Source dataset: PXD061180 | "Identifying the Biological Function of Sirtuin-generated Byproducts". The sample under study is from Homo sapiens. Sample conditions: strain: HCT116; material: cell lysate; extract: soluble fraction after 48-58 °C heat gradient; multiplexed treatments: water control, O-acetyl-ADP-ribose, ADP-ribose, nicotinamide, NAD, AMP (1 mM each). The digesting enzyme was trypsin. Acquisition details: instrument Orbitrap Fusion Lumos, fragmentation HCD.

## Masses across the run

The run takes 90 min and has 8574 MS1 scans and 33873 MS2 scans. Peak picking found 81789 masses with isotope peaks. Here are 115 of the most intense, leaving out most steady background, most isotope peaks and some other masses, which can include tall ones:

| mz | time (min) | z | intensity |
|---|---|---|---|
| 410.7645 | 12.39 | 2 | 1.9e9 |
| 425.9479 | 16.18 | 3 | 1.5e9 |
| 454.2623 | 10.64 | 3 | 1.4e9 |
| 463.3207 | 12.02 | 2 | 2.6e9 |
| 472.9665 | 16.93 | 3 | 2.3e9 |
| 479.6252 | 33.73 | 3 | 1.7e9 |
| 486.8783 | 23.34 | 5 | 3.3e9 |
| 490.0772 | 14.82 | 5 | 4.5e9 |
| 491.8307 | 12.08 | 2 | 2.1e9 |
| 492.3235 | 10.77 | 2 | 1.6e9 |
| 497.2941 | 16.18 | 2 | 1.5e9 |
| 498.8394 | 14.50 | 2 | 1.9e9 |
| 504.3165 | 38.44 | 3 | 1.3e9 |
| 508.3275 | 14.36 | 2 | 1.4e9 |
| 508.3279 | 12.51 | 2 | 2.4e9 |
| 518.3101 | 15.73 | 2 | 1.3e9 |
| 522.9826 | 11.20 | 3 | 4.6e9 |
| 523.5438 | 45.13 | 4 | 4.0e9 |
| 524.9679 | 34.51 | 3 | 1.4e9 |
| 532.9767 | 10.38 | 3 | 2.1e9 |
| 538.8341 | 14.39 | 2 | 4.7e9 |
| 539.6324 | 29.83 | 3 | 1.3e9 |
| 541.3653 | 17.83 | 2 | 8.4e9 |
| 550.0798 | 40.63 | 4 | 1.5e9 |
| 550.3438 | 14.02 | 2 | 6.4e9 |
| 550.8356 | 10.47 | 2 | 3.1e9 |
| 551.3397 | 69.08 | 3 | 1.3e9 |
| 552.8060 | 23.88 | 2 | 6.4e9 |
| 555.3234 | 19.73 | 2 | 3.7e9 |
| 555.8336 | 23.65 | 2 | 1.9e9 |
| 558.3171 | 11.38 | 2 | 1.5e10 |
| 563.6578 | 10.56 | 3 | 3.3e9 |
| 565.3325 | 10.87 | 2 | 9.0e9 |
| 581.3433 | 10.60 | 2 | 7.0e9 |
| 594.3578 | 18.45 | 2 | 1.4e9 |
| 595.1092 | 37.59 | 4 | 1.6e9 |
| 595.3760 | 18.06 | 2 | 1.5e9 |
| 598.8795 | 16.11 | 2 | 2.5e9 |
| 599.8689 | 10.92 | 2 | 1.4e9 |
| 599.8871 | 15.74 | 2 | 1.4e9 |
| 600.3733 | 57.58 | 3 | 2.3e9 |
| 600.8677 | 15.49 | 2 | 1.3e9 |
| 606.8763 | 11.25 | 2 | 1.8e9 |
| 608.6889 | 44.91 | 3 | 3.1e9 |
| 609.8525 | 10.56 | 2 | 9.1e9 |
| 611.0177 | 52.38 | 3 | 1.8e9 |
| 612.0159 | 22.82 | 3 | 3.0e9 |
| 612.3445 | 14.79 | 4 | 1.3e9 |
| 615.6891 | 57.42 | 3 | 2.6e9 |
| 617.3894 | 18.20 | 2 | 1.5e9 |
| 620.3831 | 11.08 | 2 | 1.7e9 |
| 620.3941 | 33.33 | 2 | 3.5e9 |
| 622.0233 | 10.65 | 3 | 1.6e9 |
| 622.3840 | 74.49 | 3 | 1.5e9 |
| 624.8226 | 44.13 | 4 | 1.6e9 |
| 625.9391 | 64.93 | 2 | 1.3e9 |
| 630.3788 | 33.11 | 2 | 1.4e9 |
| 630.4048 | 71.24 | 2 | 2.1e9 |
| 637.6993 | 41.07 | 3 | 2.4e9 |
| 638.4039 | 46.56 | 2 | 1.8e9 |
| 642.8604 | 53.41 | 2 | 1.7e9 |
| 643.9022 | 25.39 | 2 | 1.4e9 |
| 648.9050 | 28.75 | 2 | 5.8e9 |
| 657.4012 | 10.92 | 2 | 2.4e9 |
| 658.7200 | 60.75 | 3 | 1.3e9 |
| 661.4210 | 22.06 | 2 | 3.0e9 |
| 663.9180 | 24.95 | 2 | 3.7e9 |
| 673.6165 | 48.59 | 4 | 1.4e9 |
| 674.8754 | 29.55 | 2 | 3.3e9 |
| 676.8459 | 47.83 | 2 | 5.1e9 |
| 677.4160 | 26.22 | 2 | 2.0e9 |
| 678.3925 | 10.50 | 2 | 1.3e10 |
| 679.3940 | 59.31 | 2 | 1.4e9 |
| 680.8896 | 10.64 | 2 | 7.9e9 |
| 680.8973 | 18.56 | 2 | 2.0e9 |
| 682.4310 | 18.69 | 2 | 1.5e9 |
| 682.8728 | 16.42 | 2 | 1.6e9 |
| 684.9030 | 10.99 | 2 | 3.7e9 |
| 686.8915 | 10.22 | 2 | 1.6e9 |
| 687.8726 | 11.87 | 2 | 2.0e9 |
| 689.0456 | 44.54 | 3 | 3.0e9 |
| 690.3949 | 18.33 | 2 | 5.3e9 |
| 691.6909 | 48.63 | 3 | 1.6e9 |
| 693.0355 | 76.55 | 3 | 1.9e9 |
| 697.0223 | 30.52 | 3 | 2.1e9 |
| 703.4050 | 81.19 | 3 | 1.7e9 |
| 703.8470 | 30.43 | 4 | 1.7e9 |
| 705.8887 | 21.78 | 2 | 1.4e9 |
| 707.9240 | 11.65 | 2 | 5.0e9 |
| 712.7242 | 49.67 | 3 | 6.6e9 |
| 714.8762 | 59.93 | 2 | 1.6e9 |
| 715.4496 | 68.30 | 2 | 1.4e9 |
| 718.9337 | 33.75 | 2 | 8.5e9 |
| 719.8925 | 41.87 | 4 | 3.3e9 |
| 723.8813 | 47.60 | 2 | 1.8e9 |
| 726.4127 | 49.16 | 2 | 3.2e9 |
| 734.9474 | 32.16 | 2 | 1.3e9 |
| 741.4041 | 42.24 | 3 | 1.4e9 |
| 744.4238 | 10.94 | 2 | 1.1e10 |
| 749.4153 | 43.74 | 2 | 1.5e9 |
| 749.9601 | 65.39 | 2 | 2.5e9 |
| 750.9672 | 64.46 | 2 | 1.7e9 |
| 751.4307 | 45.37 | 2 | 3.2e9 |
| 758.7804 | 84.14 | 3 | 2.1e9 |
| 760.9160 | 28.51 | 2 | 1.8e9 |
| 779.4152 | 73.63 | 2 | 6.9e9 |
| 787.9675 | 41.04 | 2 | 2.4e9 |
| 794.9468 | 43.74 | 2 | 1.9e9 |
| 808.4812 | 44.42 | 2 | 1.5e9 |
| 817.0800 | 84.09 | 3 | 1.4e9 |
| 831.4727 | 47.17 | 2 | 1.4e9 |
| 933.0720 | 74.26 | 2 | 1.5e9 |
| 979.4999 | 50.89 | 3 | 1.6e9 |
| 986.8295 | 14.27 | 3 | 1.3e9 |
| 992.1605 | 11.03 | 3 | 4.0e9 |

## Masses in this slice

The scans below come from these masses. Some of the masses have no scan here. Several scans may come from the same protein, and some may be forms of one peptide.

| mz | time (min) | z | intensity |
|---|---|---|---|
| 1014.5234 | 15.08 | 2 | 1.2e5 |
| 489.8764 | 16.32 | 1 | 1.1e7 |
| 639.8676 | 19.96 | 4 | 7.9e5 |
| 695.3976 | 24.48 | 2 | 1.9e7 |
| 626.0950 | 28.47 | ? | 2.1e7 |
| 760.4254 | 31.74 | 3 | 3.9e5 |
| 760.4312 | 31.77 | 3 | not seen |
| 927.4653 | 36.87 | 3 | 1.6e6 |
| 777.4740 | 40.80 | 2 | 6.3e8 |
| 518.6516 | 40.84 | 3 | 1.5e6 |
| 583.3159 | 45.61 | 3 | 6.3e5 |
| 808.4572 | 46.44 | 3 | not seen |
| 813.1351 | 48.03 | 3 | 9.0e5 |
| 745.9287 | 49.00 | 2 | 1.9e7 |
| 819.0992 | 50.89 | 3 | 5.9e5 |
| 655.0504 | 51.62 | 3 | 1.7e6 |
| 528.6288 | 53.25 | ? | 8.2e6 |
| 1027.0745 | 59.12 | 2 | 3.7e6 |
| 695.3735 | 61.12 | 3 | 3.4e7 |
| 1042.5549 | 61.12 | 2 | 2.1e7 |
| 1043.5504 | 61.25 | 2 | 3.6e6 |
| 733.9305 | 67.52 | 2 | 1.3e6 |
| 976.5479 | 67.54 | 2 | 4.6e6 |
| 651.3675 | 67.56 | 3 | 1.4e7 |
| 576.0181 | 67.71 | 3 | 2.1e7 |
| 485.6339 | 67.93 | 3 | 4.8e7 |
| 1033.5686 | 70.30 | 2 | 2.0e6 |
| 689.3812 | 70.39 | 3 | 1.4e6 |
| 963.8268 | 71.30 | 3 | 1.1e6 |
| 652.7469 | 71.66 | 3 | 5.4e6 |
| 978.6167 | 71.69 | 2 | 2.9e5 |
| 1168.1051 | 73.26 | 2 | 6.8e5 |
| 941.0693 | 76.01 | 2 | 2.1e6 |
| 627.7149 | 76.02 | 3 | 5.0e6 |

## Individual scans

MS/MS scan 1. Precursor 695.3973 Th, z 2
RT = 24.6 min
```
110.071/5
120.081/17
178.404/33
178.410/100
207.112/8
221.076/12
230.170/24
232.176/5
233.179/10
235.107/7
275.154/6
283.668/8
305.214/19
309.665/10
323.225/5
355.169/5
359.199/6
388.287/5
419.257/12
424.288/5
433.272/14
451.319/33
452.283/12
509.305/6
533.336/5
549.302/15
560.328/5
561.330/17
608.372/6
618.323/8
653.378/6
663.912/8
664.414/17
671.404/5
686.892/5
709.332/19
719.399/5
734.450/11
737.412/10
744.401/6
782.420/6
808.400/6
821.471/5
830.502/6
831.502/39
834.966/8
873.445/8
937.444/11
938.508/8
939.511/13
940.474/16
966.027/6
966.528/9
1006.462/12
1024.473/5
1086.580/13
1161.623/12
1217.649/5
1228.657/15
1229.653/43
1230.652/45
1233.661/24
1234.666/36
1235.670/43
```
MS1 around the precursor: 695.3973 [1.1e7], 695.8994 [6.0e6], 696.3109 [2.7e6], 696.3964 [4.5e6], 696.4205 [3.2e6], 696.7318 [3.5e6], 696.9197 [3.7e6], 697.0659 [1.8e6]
Peptide matches:
* (tmtpro)-FGVESDK(tmtpro) - 90%
Protein: Pericentriolar material 1 protein (PCM1, Q15154)
Fragment annotation: y1 at 451.319, cleaved tag at 305.214, immonium F at 120.081, b1 at 452.283, b4 at 737.412, y6 at 938.508, y4 at 782.420, b3 at 608.372, b2 at 509.305, y3 at 653.378, b4-H2O at 719.399, a1 at 424.288

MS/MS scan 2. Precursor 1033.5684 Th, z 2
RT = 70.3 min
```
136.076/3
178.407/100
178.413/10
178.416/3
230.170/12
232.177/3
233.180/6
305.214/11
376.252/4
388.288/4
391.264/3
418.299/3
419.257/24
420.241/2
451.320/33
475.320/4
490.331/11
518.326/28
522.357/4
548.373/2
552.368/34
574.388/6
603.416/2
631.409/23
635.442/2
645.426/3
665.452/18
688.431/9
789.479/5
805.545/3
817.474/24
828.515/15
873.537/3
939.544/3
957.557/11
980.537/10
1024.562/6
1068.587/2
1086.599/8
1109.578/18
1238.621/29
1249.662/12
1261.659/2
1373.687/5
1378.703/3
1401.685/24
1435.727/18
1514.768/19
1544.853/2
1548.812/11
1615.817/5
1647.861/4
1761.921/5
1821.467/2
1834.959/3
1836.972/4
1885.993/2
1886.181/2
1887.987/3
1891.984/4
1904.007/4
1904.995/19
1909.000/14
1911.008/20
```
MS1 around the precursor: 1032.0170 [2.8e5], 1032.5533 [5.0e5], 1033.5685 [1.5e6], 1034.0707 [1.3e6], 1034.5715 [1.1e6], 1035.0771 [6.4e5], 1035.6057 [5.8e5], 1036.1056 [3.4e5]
Peptide matches:
* (tmtpro)-NVLGEYEEYITK(tmtpro) - 99%
Protein: Ornithine aminotransferase, mitochondrial (OAT, P04181)
Fragment annotation: y2 at 552.368, y1 at 451.320, b8 at 1238.621, b2 at 518.326, b5 at 817.474, b1 at 419.257, b9 at 1401.685, b3 at 631.409, b10 at 1514.768, y9 at 1435.727, b7 at 1109.578, y3 at 665.452, y4 at 828.515, y7 at 1249.662, y5 at 957.557, y10 at 1548.812, a2 at 490.331, cleaved tag at 305.214, b6 at 980.537, b4 at 688.431, y6 at 1086.599, precursor-H2O 2+ at 1024.562, a9 at 1373.687, a5 at 789.479, b11 at 1615.817, y8 at 1378.703, immonium Y at 136.076, a1 at 391.264, y5-H2O at 939.544, y6-H2O at 1068.587, a3 at 603.416

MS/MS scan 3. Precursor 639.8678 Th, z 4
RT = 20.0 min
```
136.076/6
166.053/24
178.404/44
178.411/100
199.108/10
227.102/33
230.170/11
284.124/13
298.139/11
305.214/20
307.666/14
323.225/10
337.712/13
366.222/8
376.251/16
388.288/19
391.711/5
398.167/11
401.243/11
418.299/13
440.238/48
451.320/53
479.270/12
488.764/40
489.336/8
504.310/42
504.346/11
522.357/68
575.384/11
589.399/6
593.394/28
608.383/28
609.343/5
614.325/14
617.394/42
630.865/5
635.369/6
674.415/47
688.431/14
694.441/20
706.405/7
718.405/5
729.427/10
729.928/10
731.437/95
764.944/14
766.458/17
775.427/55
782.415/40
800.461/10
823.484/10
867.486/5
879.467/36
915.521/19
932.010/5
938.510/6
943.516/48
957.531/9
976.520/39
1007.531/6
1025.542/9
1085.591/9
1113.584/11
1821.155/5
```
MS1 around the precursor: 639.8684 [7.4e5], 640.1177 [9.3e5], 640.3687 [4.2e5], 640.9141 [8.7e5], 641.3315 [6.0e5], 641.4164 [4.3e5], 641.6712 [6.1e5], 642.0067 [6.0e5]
Peptide matches:
* (tmtpro)-AQLGGPEAAK(tmtpro)SDETAAK(tmtpro) - 99%
Protein: Heat shock protein beta-1 (HSPB1, P04792)
Fragment annotation: b5 at 731.437, y2 at 522.357, y1 at 451.320, b4 at 674.415, b2 at 504.310, b3 at 617.394, y3 at 593.394, cleaved tag at 305.214, y4 at 694.441, b10 2+ at 766.458, b1 at 376.251, y9 2+ at 764.944, internal GPE at 284.124, y2-H2O at 504.346, internal PEA at 298.139, y3-H2O at 575.384, y5 at 823.484, y8 2+ 13C at 729.928, y8 2+ at 729.427, y10 2+ at 800.461, y7 at 1025.542, b7 at 957.531, internal AK(tmtpro)SD at 706.405, a3 at 589.399, y6 at 938.510, y7-H2O at 1007.531, precursor-H2O 4+ at 635.369, y12 3+ at 609.343, b13 2+ at 932.010, b12 2+ at 867.486

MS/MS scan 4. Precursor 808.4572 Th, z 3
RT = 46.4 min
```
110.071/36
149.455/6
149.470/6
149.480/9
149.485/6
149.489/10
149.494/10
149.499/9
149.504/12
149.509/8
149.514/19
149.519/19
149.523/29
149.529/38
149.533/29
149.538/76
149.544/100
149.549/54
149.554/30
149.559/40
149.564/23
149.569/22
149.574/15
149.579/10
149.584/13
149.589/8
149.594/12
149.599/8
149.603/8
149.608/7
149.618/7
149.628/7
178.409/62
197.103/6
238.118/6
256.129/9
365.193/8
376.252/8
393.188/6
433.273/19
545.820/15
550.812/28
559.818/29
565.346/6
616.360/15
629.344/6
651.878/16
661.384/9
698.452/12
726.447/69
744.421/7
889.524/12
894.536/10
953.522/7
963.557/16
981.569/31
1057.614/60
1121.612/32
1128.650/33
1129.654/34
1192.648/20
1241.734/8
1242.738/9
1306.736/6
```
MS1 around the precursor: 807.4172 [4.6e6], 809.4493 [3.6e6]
Peptide matches:
* (tmtpro)-AGPPVPASHIAPAPVQPPM(ox)IR - 99%
Protein: AT-rich interactive domain-containing protein 1A (ARID1A, O14497)
Fragment annotation: b5 at 726.447, y10-CH4SO at 1057.614, immonium H at 110.071, y11-CH4SO 13C at 1129.654, y11-CH4SO at 1128.650, y10 at 1121.612, b8 at 981.569, b9 2+ at 559.818, b9-H2O 2+ at 550.812, y11 at 1192.648, b2 at 433.273, b8-H2O at 963.557, b11 2+ at 651.878, b10 2+ at 616.360, y8-CH4SO at 889.524, a5 at 698.452, b7 at 894.536, internal PAS at 256.129, y12-CH4SO 13C at 1242.738, y12-CH4SO at 1241.734, b1 at 376.252, y8 at 953.522, y5 at 629.344, internal PASH at 393.188, internal PAS-H2O at 238.118, y5-CH4SO at 565.346

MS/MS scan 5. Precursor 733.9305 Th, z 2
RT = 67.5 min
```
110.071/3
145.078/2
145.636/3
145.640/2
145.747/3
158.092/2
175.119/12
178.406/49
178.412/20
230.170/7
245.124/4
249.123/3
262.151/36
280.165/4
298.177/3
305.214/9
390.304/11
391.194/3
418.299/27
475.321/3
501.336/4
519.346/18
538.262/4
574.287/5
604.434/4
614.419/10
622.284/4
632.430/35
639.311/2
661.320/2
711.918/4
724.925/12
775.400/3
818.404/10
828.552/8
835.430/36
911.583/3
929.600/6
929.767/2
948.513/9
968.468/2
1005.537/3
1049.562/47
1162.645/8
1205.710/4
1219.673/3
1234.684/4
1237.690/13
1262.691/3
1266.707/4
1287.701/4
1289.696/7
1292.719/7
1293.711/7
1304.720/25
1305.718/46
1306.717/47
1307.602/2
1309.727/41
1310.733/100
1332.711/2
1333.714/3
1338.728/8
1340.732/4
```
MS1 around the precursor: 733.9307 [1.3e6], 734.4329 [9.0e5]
Peptide matches:
* (tmtpro)-ITIPVTFESR - 99%
Protein: Heat shock protein beta-1 (HSPB1, P04792)
Fragment annotation: y9 at 1049.562, y2 at 262.151, y7 at 835.430, b3 at 632.430, b1 at 418.299, b2 at 519.346, y1 at 175.119, precursor-H2O 2+ at 724.925, a1 at 390.304, b3-H2O at 614.419, y7-NH3 at 818.404, cleaved tag at 305.214, y8 at 948.513, b5 at 828.552, b6 at 929.600, internal PVTFE at 574.287, b2-H2O at 501.336, y2-NH3 at 245.124, b8 at 1205.710, a3 at 604.434, y5-NH3 at 622.284, y4 at 538.262, internal PVT-H2O at 280.165, internal PVT at 298.177, y3 at 391.194, internal TF at 249.123, b6-H2O at 911.583, y1-NH3 at 158.092, y5 at 639.311, internal PVTFES at 661.320

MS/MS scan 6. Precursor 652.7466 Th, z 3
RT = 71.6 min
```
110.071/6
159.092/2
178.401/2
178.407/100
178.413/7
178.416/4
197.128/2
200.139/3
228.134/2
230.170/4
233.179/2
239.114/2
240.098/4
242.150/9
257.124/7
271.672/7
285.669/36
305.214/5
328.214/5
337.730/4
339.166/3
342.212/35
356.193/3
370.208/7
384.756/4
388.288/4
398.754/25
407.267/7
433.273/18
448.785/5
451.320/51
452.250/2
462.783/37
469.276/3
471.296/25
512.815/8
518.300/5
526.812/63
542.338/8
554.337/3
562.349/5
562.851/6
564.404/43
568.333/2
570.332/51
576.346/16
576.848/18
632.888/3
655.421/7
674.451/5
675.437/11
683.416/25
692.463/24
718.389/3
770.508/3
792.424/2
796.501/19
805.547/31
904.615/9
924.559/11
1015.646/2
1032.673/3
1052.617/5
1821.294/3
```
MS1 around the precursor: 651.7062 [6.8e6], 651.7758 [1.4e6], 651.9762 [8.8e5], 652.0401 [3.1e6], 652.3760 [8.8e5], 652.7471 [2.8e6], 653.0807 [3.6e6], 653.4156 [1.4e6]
Peptide matches:
* (tmtpro)-QHILQQVLQLK(tmtpro) - 99%
Protein: Sterile alpha motif domain-containing protein 12 (SAMD12, Q8N8I0)
Fragment annotation: b6 2+ at 526.812, y1 at 451.320, b2 at 570.332, y2 at 564.404, b5 2+ at 462.783, b2 2+ at 285.669, b3 2+ at 342.212, y4 at 805.547, b3 at 683.416, b4 2+ at 398.754, y3 at 692.463, b4 at 796.501, b7 2+ 13C at 576.848, b1 at 433.273, b7 2+ at 576.346, b5 at 924.559, y3-NH3 at 675.437, internal LQ at 242.150, y5 at 904.615, a2 at 542.338, internal LQQ at 370.208, a3 at 655.421, internal QQ at 257.124, immonium H at 110.071, cleaved tag at 305.214, b6 at 1052.617, y3-H2O at 674.451, b6-NH3 2+ at 518.300, internal QV-CO at 200.139, b8 2+ at 632.888, y6 at 1032.673, internal QQV at 356.193, internal LQQV at 469.276, internal QV at 228.134, y6-NH3 at 1015.646

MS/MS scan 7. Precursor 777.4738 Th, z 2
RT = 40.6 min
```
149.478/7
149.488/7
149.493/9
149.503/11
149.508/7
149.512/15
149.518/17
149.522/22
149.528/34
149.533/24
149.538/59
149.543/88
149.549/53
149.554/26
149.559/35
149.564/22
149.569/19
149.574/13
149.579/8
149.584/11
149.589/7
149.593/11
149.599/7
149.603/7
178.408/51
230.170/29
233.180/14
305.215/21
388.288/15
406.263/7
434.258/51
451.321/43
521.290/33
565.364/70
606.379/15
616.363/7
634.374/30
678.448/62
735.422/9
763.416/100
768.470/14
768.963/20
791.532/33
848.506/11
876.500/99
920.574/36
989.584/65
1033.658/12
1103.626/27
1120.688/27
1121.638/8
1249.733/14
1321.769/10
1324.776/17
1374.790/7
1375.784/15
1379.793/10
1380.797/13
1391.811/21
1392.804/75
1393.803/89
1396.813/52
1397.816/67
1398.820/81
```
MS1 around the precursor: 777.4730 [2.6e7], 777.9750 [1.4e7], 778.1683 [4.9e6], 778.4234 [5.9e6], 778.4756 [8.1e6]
Peptide matches:
* (tmtpro)-ESIEIINK(tmtpro) - 99%
Protein: Ornithine aminotransferase, mitochondrial (OAT, P04181)
Fragment annotation: b4 at 763.416, b5 at 876.500, y2 at 565.364, b6 at 989.584, y3 at 678.448, b1 at 434.258, y1 at 451.321, y5 at 920.574, b2 at 521.290, y4 at 791.532, b3 at 634.374, b7 at 1103.626, y7 at 1120.688, cleaved tag at 305.215, precursor-NH3 2+ at 768.963, a3 at 606.379, precursor-H2O 2+ at 768.470, y6 at 1033.658, a5 at 848.506, a4 at 735.422, a1 at 406.263, b3-H2O at 616.363

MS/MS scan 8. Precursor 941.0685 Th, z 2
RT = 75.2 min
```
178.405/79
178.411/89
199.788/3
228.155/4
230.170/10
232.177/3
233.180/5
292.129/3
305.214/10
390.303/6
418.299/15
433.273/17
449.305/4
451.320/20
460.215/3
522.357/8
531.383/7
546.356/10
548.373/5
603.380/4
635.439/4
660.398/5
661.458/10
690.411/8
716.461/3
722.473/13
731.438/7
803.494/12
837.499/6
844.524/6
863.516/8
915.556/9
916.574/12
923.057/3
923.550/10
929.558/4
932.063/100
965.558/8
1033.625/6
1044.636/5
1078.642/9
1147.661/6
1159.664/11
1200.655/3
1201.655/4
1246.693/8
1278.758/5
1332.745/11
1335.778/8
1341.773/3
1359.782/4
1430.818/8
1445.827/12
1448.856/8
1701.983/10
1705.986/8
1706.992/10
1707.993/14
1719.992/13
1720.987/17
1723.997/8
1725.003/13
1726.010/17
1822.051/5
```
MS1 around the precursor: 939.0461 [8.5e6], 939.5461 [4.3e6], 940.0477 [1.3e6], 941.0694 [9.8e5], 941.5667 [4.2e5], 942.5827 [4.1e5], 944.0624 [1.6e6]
Peptide matches:
* (tmtpro)-QLGSILQDSLAK(tmtpro) - 99%
Protein: Pericentriolar material 1 protein (PCM1, Q15154)
Fragment annotation: precursor-H2O 2+ at 932.063, y1 at 451.320, b1 at 433.273, y4 at 722.473, b6 at 916.574, b5 at 803.494, b8 at 1159.664, b2 at 546.356, cleaved tag at 305.214, y7 at 1078.642, y2 at 522.357, b4 at 690.411, y11 at 1448.856, y10 at 1335.778, b9 at 1246.693, y6 at 965.558, b11 at 1430.818, y5 at 837.499, b7 at 1044.636, y9 at 1278.758, b3 at 603.380, y3 at 635.439, b10 at 1359.782, b10-H2O at 1341.773

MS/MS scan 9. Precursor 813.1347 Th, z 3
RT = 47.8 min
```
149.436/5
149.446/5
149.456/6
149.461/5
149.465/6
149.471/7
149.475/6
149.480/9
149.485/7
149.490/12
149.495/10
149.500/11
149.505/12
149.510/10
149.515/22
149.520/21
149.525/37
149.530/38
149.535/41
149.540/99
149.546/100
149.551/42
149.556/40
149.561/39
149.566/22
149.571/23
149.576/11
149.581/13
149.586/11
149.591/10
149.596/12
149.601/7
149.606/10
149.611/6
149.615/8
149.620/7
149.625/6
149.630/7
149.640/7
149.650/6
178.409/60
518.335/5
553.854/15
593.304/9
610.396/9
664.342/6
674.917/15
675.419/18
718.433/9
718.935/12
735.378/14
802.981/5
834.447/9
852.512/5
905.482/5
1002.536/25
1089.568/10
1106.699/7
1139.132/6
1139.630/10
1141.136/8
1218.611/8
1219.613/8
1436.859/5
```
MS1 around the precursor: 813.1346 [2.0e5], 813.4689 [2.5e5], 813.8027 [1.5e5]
Peptide matches:
* (tmtpro)-VRPLPPAAIESPAVAAPAYSR - 90%
Protein: Heat shock protein beta-1 (HSPB1, P04792)
Fragment annotation: y10 at 1002.536, b10 2+ 13C at 675.419, b8 2+ at 553.854, b10 2+ at 674.917, y7 at 735.378, b11 2+ 13C at 718.935, y11 at 1089.568, y5 at 593.304, b11 2+ at 718.433, y8 at 834.447, b9 2+ at 610.396, y12 13C at 1219.613, y12 at 1218.611, b8 at 1106.699, y6 at 664.342, y9 at 905.482, b7 2+ at 518.335

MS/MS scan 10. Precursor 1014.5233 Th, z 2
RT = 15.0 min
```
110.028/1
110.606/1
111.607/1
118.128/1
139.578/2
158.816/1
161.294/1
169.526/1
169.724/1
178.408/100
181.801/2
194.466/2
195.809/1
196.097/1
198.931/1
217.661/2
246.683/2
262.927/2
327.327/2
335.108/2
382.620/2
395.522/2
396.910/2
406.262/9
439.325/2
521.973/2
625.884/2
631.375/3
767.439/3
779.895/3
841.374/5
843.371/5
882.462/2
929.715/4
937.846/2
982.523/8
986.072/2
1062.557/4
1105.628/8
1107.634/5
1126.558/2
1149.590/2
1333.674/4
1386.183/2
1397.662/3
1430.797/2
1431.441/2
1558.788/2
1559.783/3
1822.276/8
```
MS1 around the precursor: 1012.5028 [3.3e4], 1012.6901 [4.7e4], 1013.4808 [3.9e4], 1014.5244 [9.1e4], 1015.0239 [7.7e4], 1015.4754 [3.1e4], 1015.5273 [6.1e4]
Peptide matches:
* (tmtpro)-TPQPSSPM(ox)DQMGK(tmtpro) - 90%
Protein: AT-rich interactive domain-containing protein 1A (ARID1A, O14497)
Fragment annotation: b1 at 406.262, b7-NH3 at 982.523, y10-CH4SO at 1333.674, y7-CH4SO at 1062.557, y10 at 1397.662, y4 at 767.439, b3 at 631.375, y12-CH4SO 13C at 1559.783, y8-CH4SO at 1149.590, y12-CH4SO at 1558.788, y7 at 1126.558, y5 at 882.462

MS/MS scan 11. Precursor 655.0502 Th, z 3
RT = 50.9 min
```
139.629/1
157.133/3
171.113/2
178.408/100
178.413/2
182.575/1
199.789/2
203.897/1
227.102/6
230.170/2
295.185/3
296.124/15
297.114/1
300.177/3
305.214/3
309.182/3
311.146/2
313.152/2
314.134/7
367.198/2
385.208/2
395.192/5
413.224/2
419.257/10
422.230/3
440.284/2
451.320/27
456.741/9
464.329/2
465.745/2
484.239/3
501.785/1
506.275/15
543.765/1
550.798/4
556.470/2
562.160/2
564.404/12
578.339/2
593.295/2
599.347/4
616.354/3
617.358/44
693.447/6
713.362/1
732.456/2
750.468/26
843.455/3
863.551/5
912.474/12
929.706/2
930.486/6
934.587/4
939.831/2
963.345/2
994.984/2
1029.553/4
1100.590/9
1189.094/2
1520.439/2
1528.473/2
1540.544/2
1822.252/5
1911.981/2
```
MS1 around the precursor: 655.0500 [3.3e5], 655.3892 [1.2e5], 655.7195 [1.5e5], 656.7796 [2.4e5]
Peptide matches:
* (tmtpro)-NPTPESVAIGELK(tmtpro) - 99%
Protein: Rho GTPase-activating protein 19 (ARHGAP19, Q14CB8)
Fragment annotation: b3 at 617.358, y1 at 451.320, y4 at 750.468, internal PES-H2O at 296.124, b6-H2O at 912.474, y2 at 564.404, b1 at 419.257, b8 at 1100.590, internal PES at 314.134, y3 at 693.447, internal PE at 227.102, b6 at 930.486, y5 at 863.551, b3-H2O at 599.347, y6 at 934.587, b7 at 1029.553, b5 at 843.455, internal PESVA at 484.239, cleaved tag at 305.214, y4-H2O at 732.456, internal VA at 171.113

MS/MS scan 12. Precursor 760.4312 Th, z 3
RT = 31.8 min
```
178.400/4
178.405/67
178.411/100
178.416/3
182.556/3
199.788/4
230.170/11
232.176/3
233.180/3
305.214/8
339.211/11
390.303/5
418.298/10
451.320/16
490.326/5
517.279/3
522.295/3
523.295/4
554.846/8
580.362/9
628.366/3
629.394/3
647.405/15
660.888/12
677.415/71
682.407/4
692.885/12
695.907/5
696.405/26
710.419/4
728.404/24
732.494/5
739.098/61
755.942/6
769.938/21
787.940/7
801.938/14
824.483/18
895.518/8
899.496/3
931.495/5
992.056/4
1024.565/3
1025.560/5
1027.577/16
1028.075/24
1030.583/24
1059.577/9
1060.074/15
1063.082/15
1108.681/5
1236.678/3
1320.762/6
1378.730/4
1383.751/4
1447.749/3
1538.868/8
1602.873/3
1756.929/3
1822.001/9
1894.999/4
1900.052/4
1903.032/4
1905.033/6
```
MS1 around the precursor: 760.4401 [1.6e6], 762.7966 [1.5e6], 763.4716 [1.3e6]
Peptide matches:
* (tmtpro)-IK(tmtpro)EEM(ox)EAFPEK(tmtpro) - 99%
Protein: Proteasome assembly chaperone 4 (PSMG4, Q5JS54)
Fragment annotation: y3 at 677.415, precursor-CH4SO 3+ at 739.098, b7 2+ at 728.404, y4 at 824.483, y1 at 451.320, b8 2+ at 801.938, b6 2+ at 692.885, y3 2+ at 339.211, b1 at 418.298, y2 at 580.362, cleaved tag at 305.214, y5 at 895.518, b4 2+ at 554.846, b8-CH4SO at 1538.868, b6-CH4SO at 1320.762, b3 2+ at 490.326, a1 at 390.303, y10 2+ at 931.495, b4 at 1108.681, y6 at 1024.565, b8 at 1602.873, y10-CH4SO 2+ at 899.496, b5 2+ at 628.366

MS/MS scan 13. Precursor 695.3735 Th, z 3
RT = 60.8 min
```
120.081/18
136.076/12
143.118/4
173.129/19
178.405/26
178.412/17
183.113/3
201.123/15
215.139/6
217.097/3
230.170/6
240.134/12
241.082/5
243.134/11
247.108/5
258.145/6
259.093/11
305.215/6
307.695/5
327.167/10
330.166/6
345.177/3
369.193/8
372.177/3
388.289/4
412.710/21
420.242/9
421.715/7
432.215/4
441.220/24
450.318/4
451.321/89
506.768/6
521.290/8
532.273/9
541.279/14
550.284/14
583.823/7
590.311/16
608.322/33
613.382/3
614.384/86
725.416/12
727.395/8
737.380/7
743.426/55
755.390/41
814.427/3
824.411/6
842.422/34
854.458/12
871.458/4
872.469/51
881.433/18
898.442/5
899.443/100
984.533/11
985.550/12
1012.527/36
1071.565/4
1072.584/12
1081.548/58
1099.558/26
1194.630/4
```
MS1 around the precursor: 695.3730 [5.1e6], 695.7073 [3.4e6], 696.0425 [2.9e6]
Peptide matches:
* (tmtpro)-DTSFSGLSLEEYK(tmtpro) - 99%
Protein: Ubiquinol-cytochrome c reductase complex assembly factor 2 (UQCC2, Q9BRT2)
Fragment annotation: b6 at 899.443, y1 at 451.321, y2 at 614.384, b8-H2O at 1081.548, y3 at 743.426, y4 at 872.469, b4 at 755.390, b7 at 1012.527, b5 at 842.422, b3 at 608.322, b8 at 1099.558, internal LS-CO at 173.129, b6-H2O at 881.433, immonium F at 120.081, b3-H2O at 590.311, internal LS at 201.123, y6 at 1072.584, y5 at 985.550, y4-H2O at 854.458, immonium Y at 136.076, internal SGL-H2O at 240.134, y3-H2O at 725.416, internal EE at 259.093, a7 at 984.533, internal LE at 243.134, b1 at 420.242, a4 at 727.395, b2 at 521.290, b4-H2O at 737.380, cleaved tag at 305.215, internal LE-CO at 215.139, b5-H2O at 824.411, internal SGL at 258.145, internal SLE at 330.166, y2 2+ at 307.695, internal EE-H2O at 241.082, b9-H2O at 1194.630, a8 at 1071.565, a5 at 814.427, internal LEE at 372.177, internal LS-H2O at 183.113, internal SGLS at 345.177

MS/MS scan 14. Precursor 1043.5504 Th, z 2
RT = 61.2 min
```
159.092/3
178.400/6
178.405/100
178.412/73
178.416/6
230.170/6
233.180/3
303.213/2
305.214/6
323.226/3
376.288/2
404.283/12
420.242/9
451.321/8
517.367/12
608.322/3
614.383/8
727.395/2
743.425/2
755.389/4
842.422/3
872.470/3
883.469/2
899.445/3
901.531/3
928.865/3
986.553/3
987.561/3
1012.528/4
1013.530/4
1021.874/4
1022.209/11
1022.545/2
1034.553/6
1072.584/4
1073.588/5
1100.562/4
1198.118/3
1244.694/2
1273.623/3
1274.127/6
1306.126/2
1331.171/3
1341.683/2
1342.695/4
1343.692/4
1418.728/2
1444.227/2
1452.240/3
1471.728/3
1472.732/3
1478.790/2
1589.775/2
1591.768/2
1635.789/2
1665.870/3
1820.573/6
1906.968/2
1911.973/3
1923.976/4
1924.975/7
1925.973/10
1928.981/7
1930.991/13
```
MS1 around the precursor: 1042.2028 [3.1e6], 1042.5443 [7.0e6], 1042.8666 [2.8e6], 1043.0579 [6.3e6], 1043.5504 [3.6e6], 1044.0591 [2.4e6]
Peptide matches:
* (tmtpro)-DTSFSGLSLEEYK(tmtpro) selected as M+2 - 90%
Protein: Ubiquinol-cytochrome c reductase complex assembly factor 2 (UQCC2, Q9BRT2)
Fragment annotation: b1 at 420.242, y1 at 451.321, y2 at 614.383, cleaved tag at 305.214, y6 13C at 1073.588, b7 13C at 1013.530, y6 at 1072.584, b10 13C2 at 1343.692, b4 at 755.389, b7 at 1012.528, b10 13C at 1342.695, y4 at 872.470, b3 at 608.322, b6 at 899.445, b5 at 842.422, y3 at 743.425, b10 at 1341.683, a4 at 727.395

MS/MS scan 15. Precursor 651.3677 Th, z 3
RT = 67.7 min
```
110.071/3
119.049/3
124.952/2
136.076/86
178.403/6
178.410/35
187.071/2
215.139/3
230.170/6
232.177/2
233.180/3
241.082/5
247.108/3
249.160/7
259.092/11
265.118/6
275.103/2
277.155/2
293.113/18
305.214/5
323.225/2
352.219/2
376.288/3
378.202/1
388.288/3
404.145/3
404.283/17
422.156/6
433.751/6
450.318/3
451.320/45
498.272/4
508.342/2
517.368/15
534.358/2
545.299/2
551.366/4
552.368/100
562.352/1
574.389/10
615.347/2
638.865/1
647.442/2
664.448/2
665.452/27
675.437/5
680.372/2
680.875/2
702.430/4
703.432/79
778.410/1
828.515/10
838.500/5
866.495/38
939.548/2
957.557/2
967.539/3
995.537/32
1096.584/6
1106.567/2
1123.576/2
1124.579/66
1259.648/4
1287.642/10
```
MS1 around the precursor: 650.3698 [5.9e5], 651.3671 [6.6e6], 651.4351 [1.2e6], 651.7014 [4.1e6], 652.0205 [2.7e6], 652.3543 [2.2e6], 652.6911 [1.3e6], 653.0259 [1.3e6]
Against scan 2, the neutral mass is about 114.04 Da lighter. The peaks in common include that scan's y1, y2, y3, y4 and y5. Shifted by that mass: scan 2's b2 to 404.283 (b1 here), b3 to 517.368 (b2 here), b4 to 574.389 (b3 here), b5 to 703.432 (b4 here), b6 to 866.495 (b5 here).
Peptide matches:
* (tmtpro)-VLGEYEEYITK(tmtpro) - 99%
Protein: Ornithine aminotransferase, mitochondrial (OAT, P04181)
Fragment annotation: y2 at 552.368, immonium Y at 136.076, b4 at 703.432, b7 at 1124.579, y1 at 451.320, b5 at 866.495, b6 at 995.537, y3 at 665.452, internal EY at 293.113, b1 at 404.283, b2 at 517.368, internal EE at 259.092, b8 at 1287.642, y4 at 828.515, b3 at 574.389, internal YI-CO at 249.160, internal EY-CO at 265.118, a7 at 1096.584, internal EYE at 422.156, a4 at 675.437, internal EE-H2O at 241.082, a5 at 838.500, cleaved tag at 305.214, a8 at 1259.648, internal EYE-H2O at 404.145, internal IT at 215.139, a1 at 376.288, a6 at 967.539, y5 at 957.557, y2-H2O at 534.358, internal GE at 187.071, b7-H2O at 1106.567, y3-H2O at 647.442, internal YI at 277.155, internal EY-H2O at 275.103, y5-H2O at 939.548, internal YIT at 378.202

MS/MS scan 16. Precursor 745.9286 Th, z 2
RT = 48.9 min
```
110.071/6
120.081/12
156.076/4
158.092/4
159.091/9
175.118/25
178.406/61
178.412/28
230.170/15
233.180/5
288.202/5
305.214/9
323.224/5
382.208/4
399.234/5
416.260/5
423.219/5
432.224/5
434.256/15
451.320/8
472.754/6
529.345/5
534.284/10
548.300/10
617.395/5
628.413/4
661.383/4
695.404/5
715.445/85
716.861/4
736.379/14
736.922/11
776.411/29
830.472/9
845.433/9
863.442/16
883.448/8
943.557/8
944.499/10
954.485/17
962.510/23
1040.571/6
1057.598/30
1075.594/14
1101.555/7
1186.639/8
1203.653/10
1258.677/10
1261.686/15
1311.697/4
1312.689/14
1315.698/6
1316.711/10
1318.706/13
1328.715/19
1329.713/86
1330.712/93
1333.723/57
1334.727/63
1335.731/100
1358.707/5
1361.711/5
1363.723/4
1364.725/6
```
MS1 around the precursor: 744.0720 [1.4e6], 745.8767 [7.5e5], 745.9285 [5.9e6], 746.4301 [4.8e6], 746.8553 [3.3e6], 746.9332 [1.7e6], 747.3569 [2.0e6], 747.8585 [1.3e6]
Peptide matches:
* (tmtpro)-ENLDSVIQIR - 99%
Protein: FK506-binding protein-like (FKBPL, Q9UIM3)
Fragment annotation: y6 at 715.445, y9 at 1057.598, b4 at 776.411, y1 at 175.118, b6 at 962.510, b5 at 863.442, b1 at 434.256, b7 at 1075.594, precursor-H2O 2+ at 736.922, b2 at 548.300, b6-H2O at 944.499, b8 at 1203.653, y7 at 830.472, b5-H2O at 845.433, cleaved tag at 305.214, y8 at 943.557, y9-NH3 at 1040.571, y2 at 288.202, y3-NH3 at 399.234, y4 at 529.345, y3 at 416.260, y5 at 628.413, y1-NH3 at 158.092, b3 at 661.383

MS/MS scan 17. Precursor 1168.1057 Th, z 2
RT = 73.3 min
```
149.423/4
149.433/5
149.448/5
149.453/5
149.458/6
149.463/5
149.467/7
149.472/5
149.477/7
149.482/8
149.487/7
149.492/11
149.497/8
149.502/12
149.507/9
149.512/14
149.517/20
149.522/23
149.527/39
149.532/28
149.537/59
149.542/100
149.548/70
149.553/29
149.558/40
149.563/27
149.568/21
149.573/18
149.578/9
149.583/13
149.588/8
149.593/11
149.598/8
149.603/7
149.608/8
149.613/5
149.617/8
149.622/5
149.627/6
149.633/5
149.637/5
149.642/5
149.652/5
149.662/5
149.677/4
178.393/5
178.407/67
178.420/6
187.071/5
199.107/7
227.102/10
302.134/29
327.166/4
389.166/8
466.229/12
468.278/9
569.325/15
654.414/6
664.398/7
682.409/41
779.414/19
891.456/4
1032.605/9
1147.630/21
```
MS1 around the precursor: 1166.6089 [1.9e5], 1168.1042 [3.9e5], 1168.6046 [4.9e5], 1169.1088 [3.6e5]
Peptide matches:
* (tmtpro)-YTLPPGVDPTQVSSSLSPEG - 80%
* something else - 20%
Protein: Heat shock protein beta-1 (HSPB1, P04792), if the peptide is right
Fragment annotation: b3 at 682.409, y3 at 302.134, b8 at 1147.630, b2 at 569.325, b1 at 468.278, b7 at 1032.605, y4 at 389.166, b3-H2O at 664.398, a3 at 654.414, y2-H2O at 187.071

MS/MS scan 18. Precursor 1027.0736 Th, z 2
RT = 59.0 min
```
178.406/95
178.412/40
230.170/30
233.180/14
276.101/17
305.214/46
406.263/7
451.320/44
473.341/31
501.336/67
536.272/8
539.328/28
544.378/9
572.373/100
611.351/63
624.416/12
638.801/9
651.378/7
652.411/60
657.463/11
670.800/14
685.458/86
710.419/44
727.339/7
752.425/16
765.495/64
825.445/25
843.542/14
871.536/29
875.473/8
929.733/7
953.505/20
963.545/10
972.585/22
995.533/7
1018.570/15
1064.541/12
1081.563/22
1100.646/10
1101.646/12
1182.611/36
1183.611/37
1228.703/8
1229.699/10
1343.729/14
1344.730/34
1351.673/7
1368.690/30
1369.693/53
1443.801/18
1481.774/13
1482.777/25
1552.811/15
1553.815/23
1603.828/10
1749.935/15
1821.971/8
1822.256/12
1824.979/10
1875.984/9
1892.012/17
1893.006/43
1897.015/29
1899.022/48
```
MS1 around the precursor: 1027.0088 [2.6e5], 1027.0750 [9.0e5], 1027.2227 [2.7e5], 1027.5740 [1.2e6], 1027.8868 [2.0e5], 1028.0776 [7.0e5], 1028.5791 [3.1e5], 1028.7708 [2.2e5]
Peptide matches:
* (tmtpro)-PVALWTQQDVC(cam)K(tmtpro) - 99%
Protein: Sterile alpha motif domain-containing protein 12 (SAMD12, Q8N8I0)
Fragment annotation: b3 at 572.373, b4 at 685.458, b2 at 501.336, y2 at 611.351, cleaved tag at 305.214, y1 at 451.320, y3 at 710.419, y7 13C at 1183.611, y7 at 1182.611, a2 at 473.341, y8 at 1368.690, b5 at 871.536, y4 at 825.445, y10 13C at 1553.815, y6 at 1081.563, b6 at 972.585, y5 at 953.505, y10 at 1552.811, precursor-NH3 2+ at 1018.570, b9 at 1343.729, a5 at 843.542, y9 at 1481.774, b7 13C at 1101.646, y6-NH3 at 1064.541, a4 at 657.463, b8 13C at 1229.699, b7 at 1100.646, a3 at 544.378, b8 at 1228.703, y8-NH3 at 1351.673

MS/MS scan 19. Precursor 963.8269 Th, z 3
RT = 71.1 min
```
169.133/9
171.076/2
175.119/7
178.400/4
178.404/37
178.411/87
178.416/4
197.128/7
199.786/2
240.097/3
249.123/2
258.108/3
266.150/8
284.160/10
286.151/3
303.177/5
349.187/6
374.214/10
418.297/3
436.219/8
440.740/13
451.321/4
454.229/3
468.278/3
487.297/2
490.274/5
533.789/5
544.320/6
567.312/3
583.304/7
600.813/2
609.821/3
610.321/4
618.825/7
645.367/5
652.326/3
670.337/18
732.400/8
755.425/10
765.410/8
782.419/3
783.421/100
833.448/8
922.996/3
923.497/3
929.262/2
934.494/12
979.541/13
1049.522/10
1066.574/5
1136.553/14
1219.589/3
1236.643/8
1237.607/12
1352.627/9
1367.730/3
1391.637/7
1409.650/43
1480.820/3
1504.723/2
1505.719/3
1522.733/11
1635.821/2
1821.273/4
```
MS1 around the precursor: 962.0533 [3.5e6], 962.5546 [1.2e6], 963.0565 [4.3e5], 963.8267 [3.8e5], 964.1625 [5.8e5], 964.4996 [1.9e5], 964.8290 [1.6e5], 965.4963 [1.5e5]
Peptide matches:
* (tmtpro)-YDSIPVSTSLLGDTSDTTSTGLAQR - 99%
Protein: Proteasome assembly chaperone 4 (PSMG4, Q5JS54)
Fragment annotation: b4 at 783.421, y14 at 1409.650, b3 at 670.337, y11 at 1136.553, b6 at 979.541, y12 at 1237.607, y9 at 934.494, y15 at 1522.733, a4 at 755.425, y3 at 374.214, internal PVS at 284.160, y10 at 1049.522, y13 at 1352.627, internal PV-CO at 169.133, b9-H2O at 1236.643, y7 at 732.400, y8 at 833.448, b4-H2O at 765.410, internal PVS-H2O at 266.150, y1 at 175.119, internal PV at 197.128, y14-H2O at 1391.637, b2 at 583.304, y5 at 544.320, y2 at 303.177, y6 at 645.367, b7 at 1066.574, y15-NH3 at 1505.719, b10 at 1367.730, b1 at 468.278, b11 at 1480.820, b3-H2O at 652.326, y12-H2O at 1219.589, y2-NH3 at 286.151, y16 at 1635.821, y4 at 487.297, y15-H2O at 1504.723

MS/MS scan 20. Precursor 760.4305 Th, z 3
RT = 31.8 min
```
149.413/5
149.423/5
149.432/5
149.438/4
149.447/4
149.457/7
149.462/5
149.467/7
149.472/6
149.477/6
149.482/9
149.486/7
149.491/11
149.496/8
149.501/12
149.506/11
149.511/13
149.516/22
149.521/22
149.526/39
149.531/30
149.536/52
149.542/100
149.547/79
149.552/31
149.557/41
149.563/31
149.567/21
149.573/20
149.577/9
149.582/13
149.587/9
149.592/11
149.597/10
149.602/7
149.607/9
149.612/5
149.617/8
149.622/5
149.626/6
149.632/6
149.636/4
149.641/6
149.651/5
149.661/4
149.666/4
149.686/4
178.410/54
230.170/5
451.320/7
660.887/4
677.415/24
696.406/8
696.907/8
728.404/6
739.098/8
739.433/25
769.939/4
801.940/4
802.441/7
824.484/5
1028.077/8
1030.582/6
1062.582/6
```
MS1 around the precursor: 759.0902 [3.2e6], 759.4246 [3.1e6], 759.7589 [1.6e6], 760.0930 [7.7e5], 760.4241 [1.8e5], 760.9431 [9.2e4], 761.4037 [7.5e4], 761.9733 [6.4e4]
The same precursor as scan 12 and at about the same time. The peaks in common include that scan's b7 2+, b8 2+, y1, y3 and y4.
Peptide matches:
* (tmtpro)-IK(tmtpro)EEM(ox)EAFPEK(tmtpro) - 90%
Protein: Proteasome assembly chaperone 4 (PSMG4, Q5JS54)
Fragment annotation: y3 at 677.415, precursor-CH4SO 3+ at 739.098, y1 at 451.320, b8 2+ 13C at 802.441, b7 2+ at 728.404, y4 at 824.484, b8 2+ at 801.940

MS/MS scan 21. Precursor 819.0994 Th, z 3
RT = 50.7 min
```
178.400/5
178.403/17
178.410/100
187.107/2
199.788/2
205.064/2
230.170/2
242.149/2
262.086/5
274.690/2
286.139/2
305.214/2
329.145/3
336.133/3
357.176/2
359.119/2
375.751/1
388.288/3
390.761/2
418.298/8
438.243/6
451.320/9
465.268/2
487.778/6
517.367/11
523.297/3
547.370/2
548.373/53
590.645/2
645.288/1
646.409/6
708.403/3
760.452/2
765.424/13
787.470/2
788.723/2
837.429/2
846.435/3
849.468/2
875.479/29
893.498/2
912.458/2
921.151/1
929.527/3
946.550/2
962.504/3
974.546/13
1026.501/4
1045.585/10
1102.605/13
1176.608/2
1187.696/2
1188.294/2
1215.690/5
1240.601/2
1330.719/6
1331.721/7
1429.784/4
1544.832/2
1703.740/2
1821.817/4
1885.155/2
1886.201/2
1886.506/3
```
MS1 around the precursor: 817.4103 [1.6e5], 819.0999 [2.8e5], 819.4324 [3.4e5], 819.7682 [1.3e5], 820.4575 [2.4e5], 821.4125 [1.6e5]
Peptide matches:
* (tmtpro)-LVENDVAGIDVNM(ox)GC(cam)PK(tmtpro) - 99%
Protein: tRNA-dihydrouridine(20) synthase [NAD(P)+]-like (DUS2, Q9NX74)
Fragment annotation: y2 at 548.373, b5 at 875.479, b8 at 1102.605, b6 at 974.546, y4 at 765.424, b2 at 517.367, b7 at 1045.585, y1 at 451.320, b1 at 418.298, b10 13C at 1331.721, b10 at 1330.719, b3 at 646.409, b9 at 1215.690, internal NM(ox) at 262.086, b11 at 1429.784, y6 at 1026.501, y6-CH4SO at 962.504, y3 at 708.403, internal NDV at 329.145, cleaved tag at 305.214, y5 at 912.458, b4 at 760.452, internal DVA at 286.139, y2 2+ at 274.690, a9 at 1187.696, a6 at 946.550, internal AGID at 357.176, internal END at 359.119, y8 at 1240.601, internal AGI at 242.149, internal M(ox)G at 205.064

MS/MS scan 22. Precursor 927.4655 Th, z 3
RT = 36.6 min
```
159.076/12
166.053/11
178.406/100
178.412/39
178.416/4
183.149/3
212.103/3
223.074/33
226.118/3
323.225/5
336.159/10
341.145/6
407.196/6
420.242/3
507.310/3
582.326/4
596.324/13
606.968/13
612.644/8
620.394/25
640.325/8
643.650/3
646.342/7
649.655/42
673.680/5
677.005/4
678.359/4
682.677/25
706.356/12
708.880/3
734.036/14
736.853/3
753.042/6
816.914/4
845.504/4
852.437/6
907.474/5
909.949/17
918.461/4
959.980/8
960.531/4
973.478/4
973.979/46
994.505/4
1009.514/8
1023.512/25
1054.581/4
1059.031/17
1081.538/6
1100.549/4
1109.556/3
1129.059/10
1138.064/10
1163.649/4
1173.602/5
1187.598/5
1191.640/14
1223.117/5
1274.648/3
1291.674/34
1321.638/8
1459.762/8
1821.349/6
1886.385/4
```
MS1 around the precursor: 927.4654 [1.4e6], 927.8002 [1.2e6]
Peptide matches:
* (tmtpro)-TTLPQDC(cam)SNPAPLSSPLNGVHDR - 90%
Protein: Beta-galactosidase (GLB1, P16278)
Fragment annotation: y12 at 1291.674, b3 at 620.394, y14 at 1459.762, b9 at 1321.638, y12 2+ at 646.342, y10 at 1081.538, y8 at 907.474, y9 at 994.505, b6 at 960.531, b5 at 845.504, y12-NH3 at 1274.648, b2 at 507.310

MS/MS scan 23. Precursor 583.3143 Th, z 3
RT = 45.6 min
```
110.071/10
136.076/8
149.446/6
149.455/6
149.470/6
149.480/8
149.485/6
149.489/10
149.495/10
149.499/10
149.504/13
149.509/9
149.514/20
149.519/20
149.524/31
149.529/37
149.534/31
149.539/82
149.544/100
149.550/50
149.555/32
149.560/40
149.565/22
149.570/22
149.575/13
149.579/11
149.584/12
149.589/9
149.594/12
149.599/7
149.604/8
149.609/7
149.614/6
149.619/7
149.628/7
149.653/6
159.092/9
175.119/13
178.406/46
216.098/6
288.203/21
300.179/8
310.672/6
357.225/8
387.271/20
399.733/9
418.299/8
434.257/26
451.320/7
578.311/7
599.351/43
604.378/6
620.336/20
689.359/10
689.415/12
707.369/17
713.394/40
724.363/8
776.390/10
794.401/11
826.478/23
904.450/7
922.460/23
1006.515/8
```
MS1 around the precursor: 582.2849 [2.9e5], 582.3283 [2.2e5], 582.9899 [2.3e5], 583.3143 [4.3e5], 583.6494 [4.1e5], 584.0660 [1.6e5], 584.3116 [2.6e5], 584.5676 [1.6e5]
Peptide matches:
* (tmtpro)-EWSSQINPDLVR - 99%
Protein: Glutamate--cysteine ligase regulatory subunit (GCLM, P48507)
Fragment annotation: y5 at 599.351, y6 at 713.394, b1 at 434.257, y7 at 826.478, b5 at 922.460, b2 at 620.336, y3 at 387.271, b3 at 707.369, y1 at 175.119, b4 at 794.401, b3-H2O at 689.359, b4-H2O at 776.390, immonium W at 159.092, y5 2+ at 300.179, b5-H2O at 904.450

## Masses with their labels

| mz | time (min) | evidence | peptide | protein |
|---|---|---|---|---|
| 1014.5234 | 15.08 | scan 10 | (tmtpro)-TPQPSSPM(ox)DQMGK(tmtpro) | ARID1A |
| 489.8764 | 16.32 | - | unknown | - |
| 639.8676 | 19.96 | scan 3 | (tmtpro)-AQLGGPEAAK(tmtpro)SDETAAK(tmtpro) | HSPB1 |
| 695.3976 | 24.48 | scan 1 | (tmtpro)-FGVESDK(tmtpro) | PCM1 |
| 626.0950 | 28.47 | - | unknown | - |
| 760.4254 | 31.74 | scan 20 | (tmtpro)-IK(tmtpro)EEM(ox)EAFPEK(tmtpro) | PSMG4 |
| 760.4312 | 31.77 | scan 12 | (tmtpro)-IK(tmtpro)EEM(ox)EAFPEK(tmtpro) | PSMG4 |
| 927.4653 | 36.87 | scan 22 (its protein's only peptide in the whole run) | (tmtpro)-TTLPQDC(cam)SNPAPLSSPLNGVHDR | GLB1 (rests on one peptide) |
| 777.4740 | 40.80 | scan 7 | (tmtpro)-ESIEIINK(tmtpro) | OAT |
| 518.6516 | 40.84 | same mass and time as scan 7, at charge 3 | (tmtpro)-ESIEIINK(tmtpro) | OAT |
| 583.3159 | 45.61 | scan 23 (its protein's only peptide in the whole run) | (tmtpro)-EWSSQINPDLVR | GCLM (rests on one peptide) |
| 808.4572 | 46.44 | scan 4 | (tmtpro)-AGPPVPASHIAPAPVQPPM(ox)IR | ARID1A |
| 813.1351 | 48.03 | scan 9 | (tmtpro)-VRPLPPAAIESPAVAAPAYSR | HSPB1 |
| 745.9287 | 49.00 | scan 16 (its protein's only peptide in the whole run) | (tmtpro)-ENLDSVIQIR | FKBPL (rests on one peptide) |
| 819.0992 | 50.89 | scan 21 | (tmtpro)-LVENDVAGIDVNM(ox)GC(cam)PK(tmtpro) | DUS2 |
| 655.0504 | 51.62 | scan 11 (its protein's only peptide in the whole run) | (tmtpro)-NPTPESVAIGELK(tmtpro) | ARHGAP19 (rests on one peptide) |
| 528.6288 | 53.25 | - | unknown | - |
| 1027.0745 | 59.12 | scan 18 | (tmtpro)-PVALWTQQDVC(cam)K(tmtpro) | SAMD12 |
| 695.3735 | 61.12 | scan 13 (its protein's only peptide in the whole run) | (tmtpro)-DTSFSGLSLEEYK(tmtpro) | UQCC2 (rests on one peptide) |
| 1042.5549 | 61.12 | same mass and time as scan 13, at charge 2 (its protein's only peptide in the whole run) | (tmtpro)-DTSFSGLSLEEYK(tmtpro) | UQCC2 (rests on one peptide) |
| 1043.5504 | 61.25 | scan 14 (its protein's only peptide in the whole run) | (tmtpro)-DTSFSGLSLEEYK(tmtpro) selected as M+2 | UQCC2 (rests on one peptide) |
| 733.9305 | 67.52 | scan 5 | (tmtpro)-ITIPVTFESR | HSPB1 |
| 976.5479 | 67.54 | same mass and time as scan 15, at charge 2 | (tmtpro)-VLGEYEEYITK(tmtpro) | OAT |
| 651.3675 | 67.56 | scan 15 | (tmtpro)-VLGEYEEYITK(tmtpro) | OAT |
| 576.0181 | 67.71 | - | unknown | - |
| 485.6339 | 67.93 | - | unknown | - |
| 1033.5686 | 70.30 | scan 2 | (tmtpro)-NVLGEYEEYITK(tmtpro) | OAT |
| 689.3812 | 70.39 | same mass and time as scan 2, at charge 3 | (tmtpro)-NVLGEYEEYITK(tmtpro) | OAT |
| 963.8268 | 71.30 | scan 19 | (tmtpro)-YDSIPVSTSLLGDTSDTTSTGLAQR | PSMG4 |
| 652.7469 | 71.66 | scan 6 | (tmtpro)-QHILQQVLQLK(tmtpro) | SAMD12 |
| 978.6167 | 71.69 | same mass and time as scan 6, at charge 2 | (tmtpro)-QHILQQVLQLK(tmtpro) | SAMD12 |
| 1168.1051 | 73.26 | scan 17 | (tmtpro)-YTLPPGVDPTQVSSSLSPEG (uncertain) | HSPB1, if the peptide is right |
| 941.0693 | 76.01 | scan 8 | (tmtpro)-QLGSILQDSLAK(tmtpro) | PCM1 |
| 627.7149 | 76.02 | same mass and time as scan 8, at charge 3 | (tmtpro)-QLGSILQDSLAK(tmtpro) | PCM1 |

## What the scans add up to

- Scans 1 and 8: 2 peptides of Pericentriolar material 1 protein (PCM1, Q15154). These scans cover residues 52-58 and 1648-1659 of its 2024 residues.
- Scans 2, 7 and 15: 3 peptides of Ornithine aminotransferase, mitochondrial (OAT, P04181). These scans cover residues 118-129 and 427-434 of its 439 residues.
- Scans 3, 5 and 9: 3 peptides of Heat shock protein beta-1 (HSPB1, P04792). These scans cover residues 55-75 and 179-205 of its 205 residues. Scan 17 may belong here too.
- Scans 4 and 10: 2 peptides of AT-rich interactive domain-containing protein 1A (ARID1A, O14497). These scans cover residues 377-389 and 1616-1636 of its 2285 residues.
- Scans 6 and 18: 2 peptides of Sterile alpha motif domain-containing protein 12 (SAMD12, Q8N8I0). These scans cover residues 73-84 and 131-141 of its 201 residues.
- Scans 12, 19 and 20: 2 peptides of Proteasome assembly chaperone 4 (PSMG4, Q5JS54). These scans cover residues 58-82 and 112-122 of its 123 residues.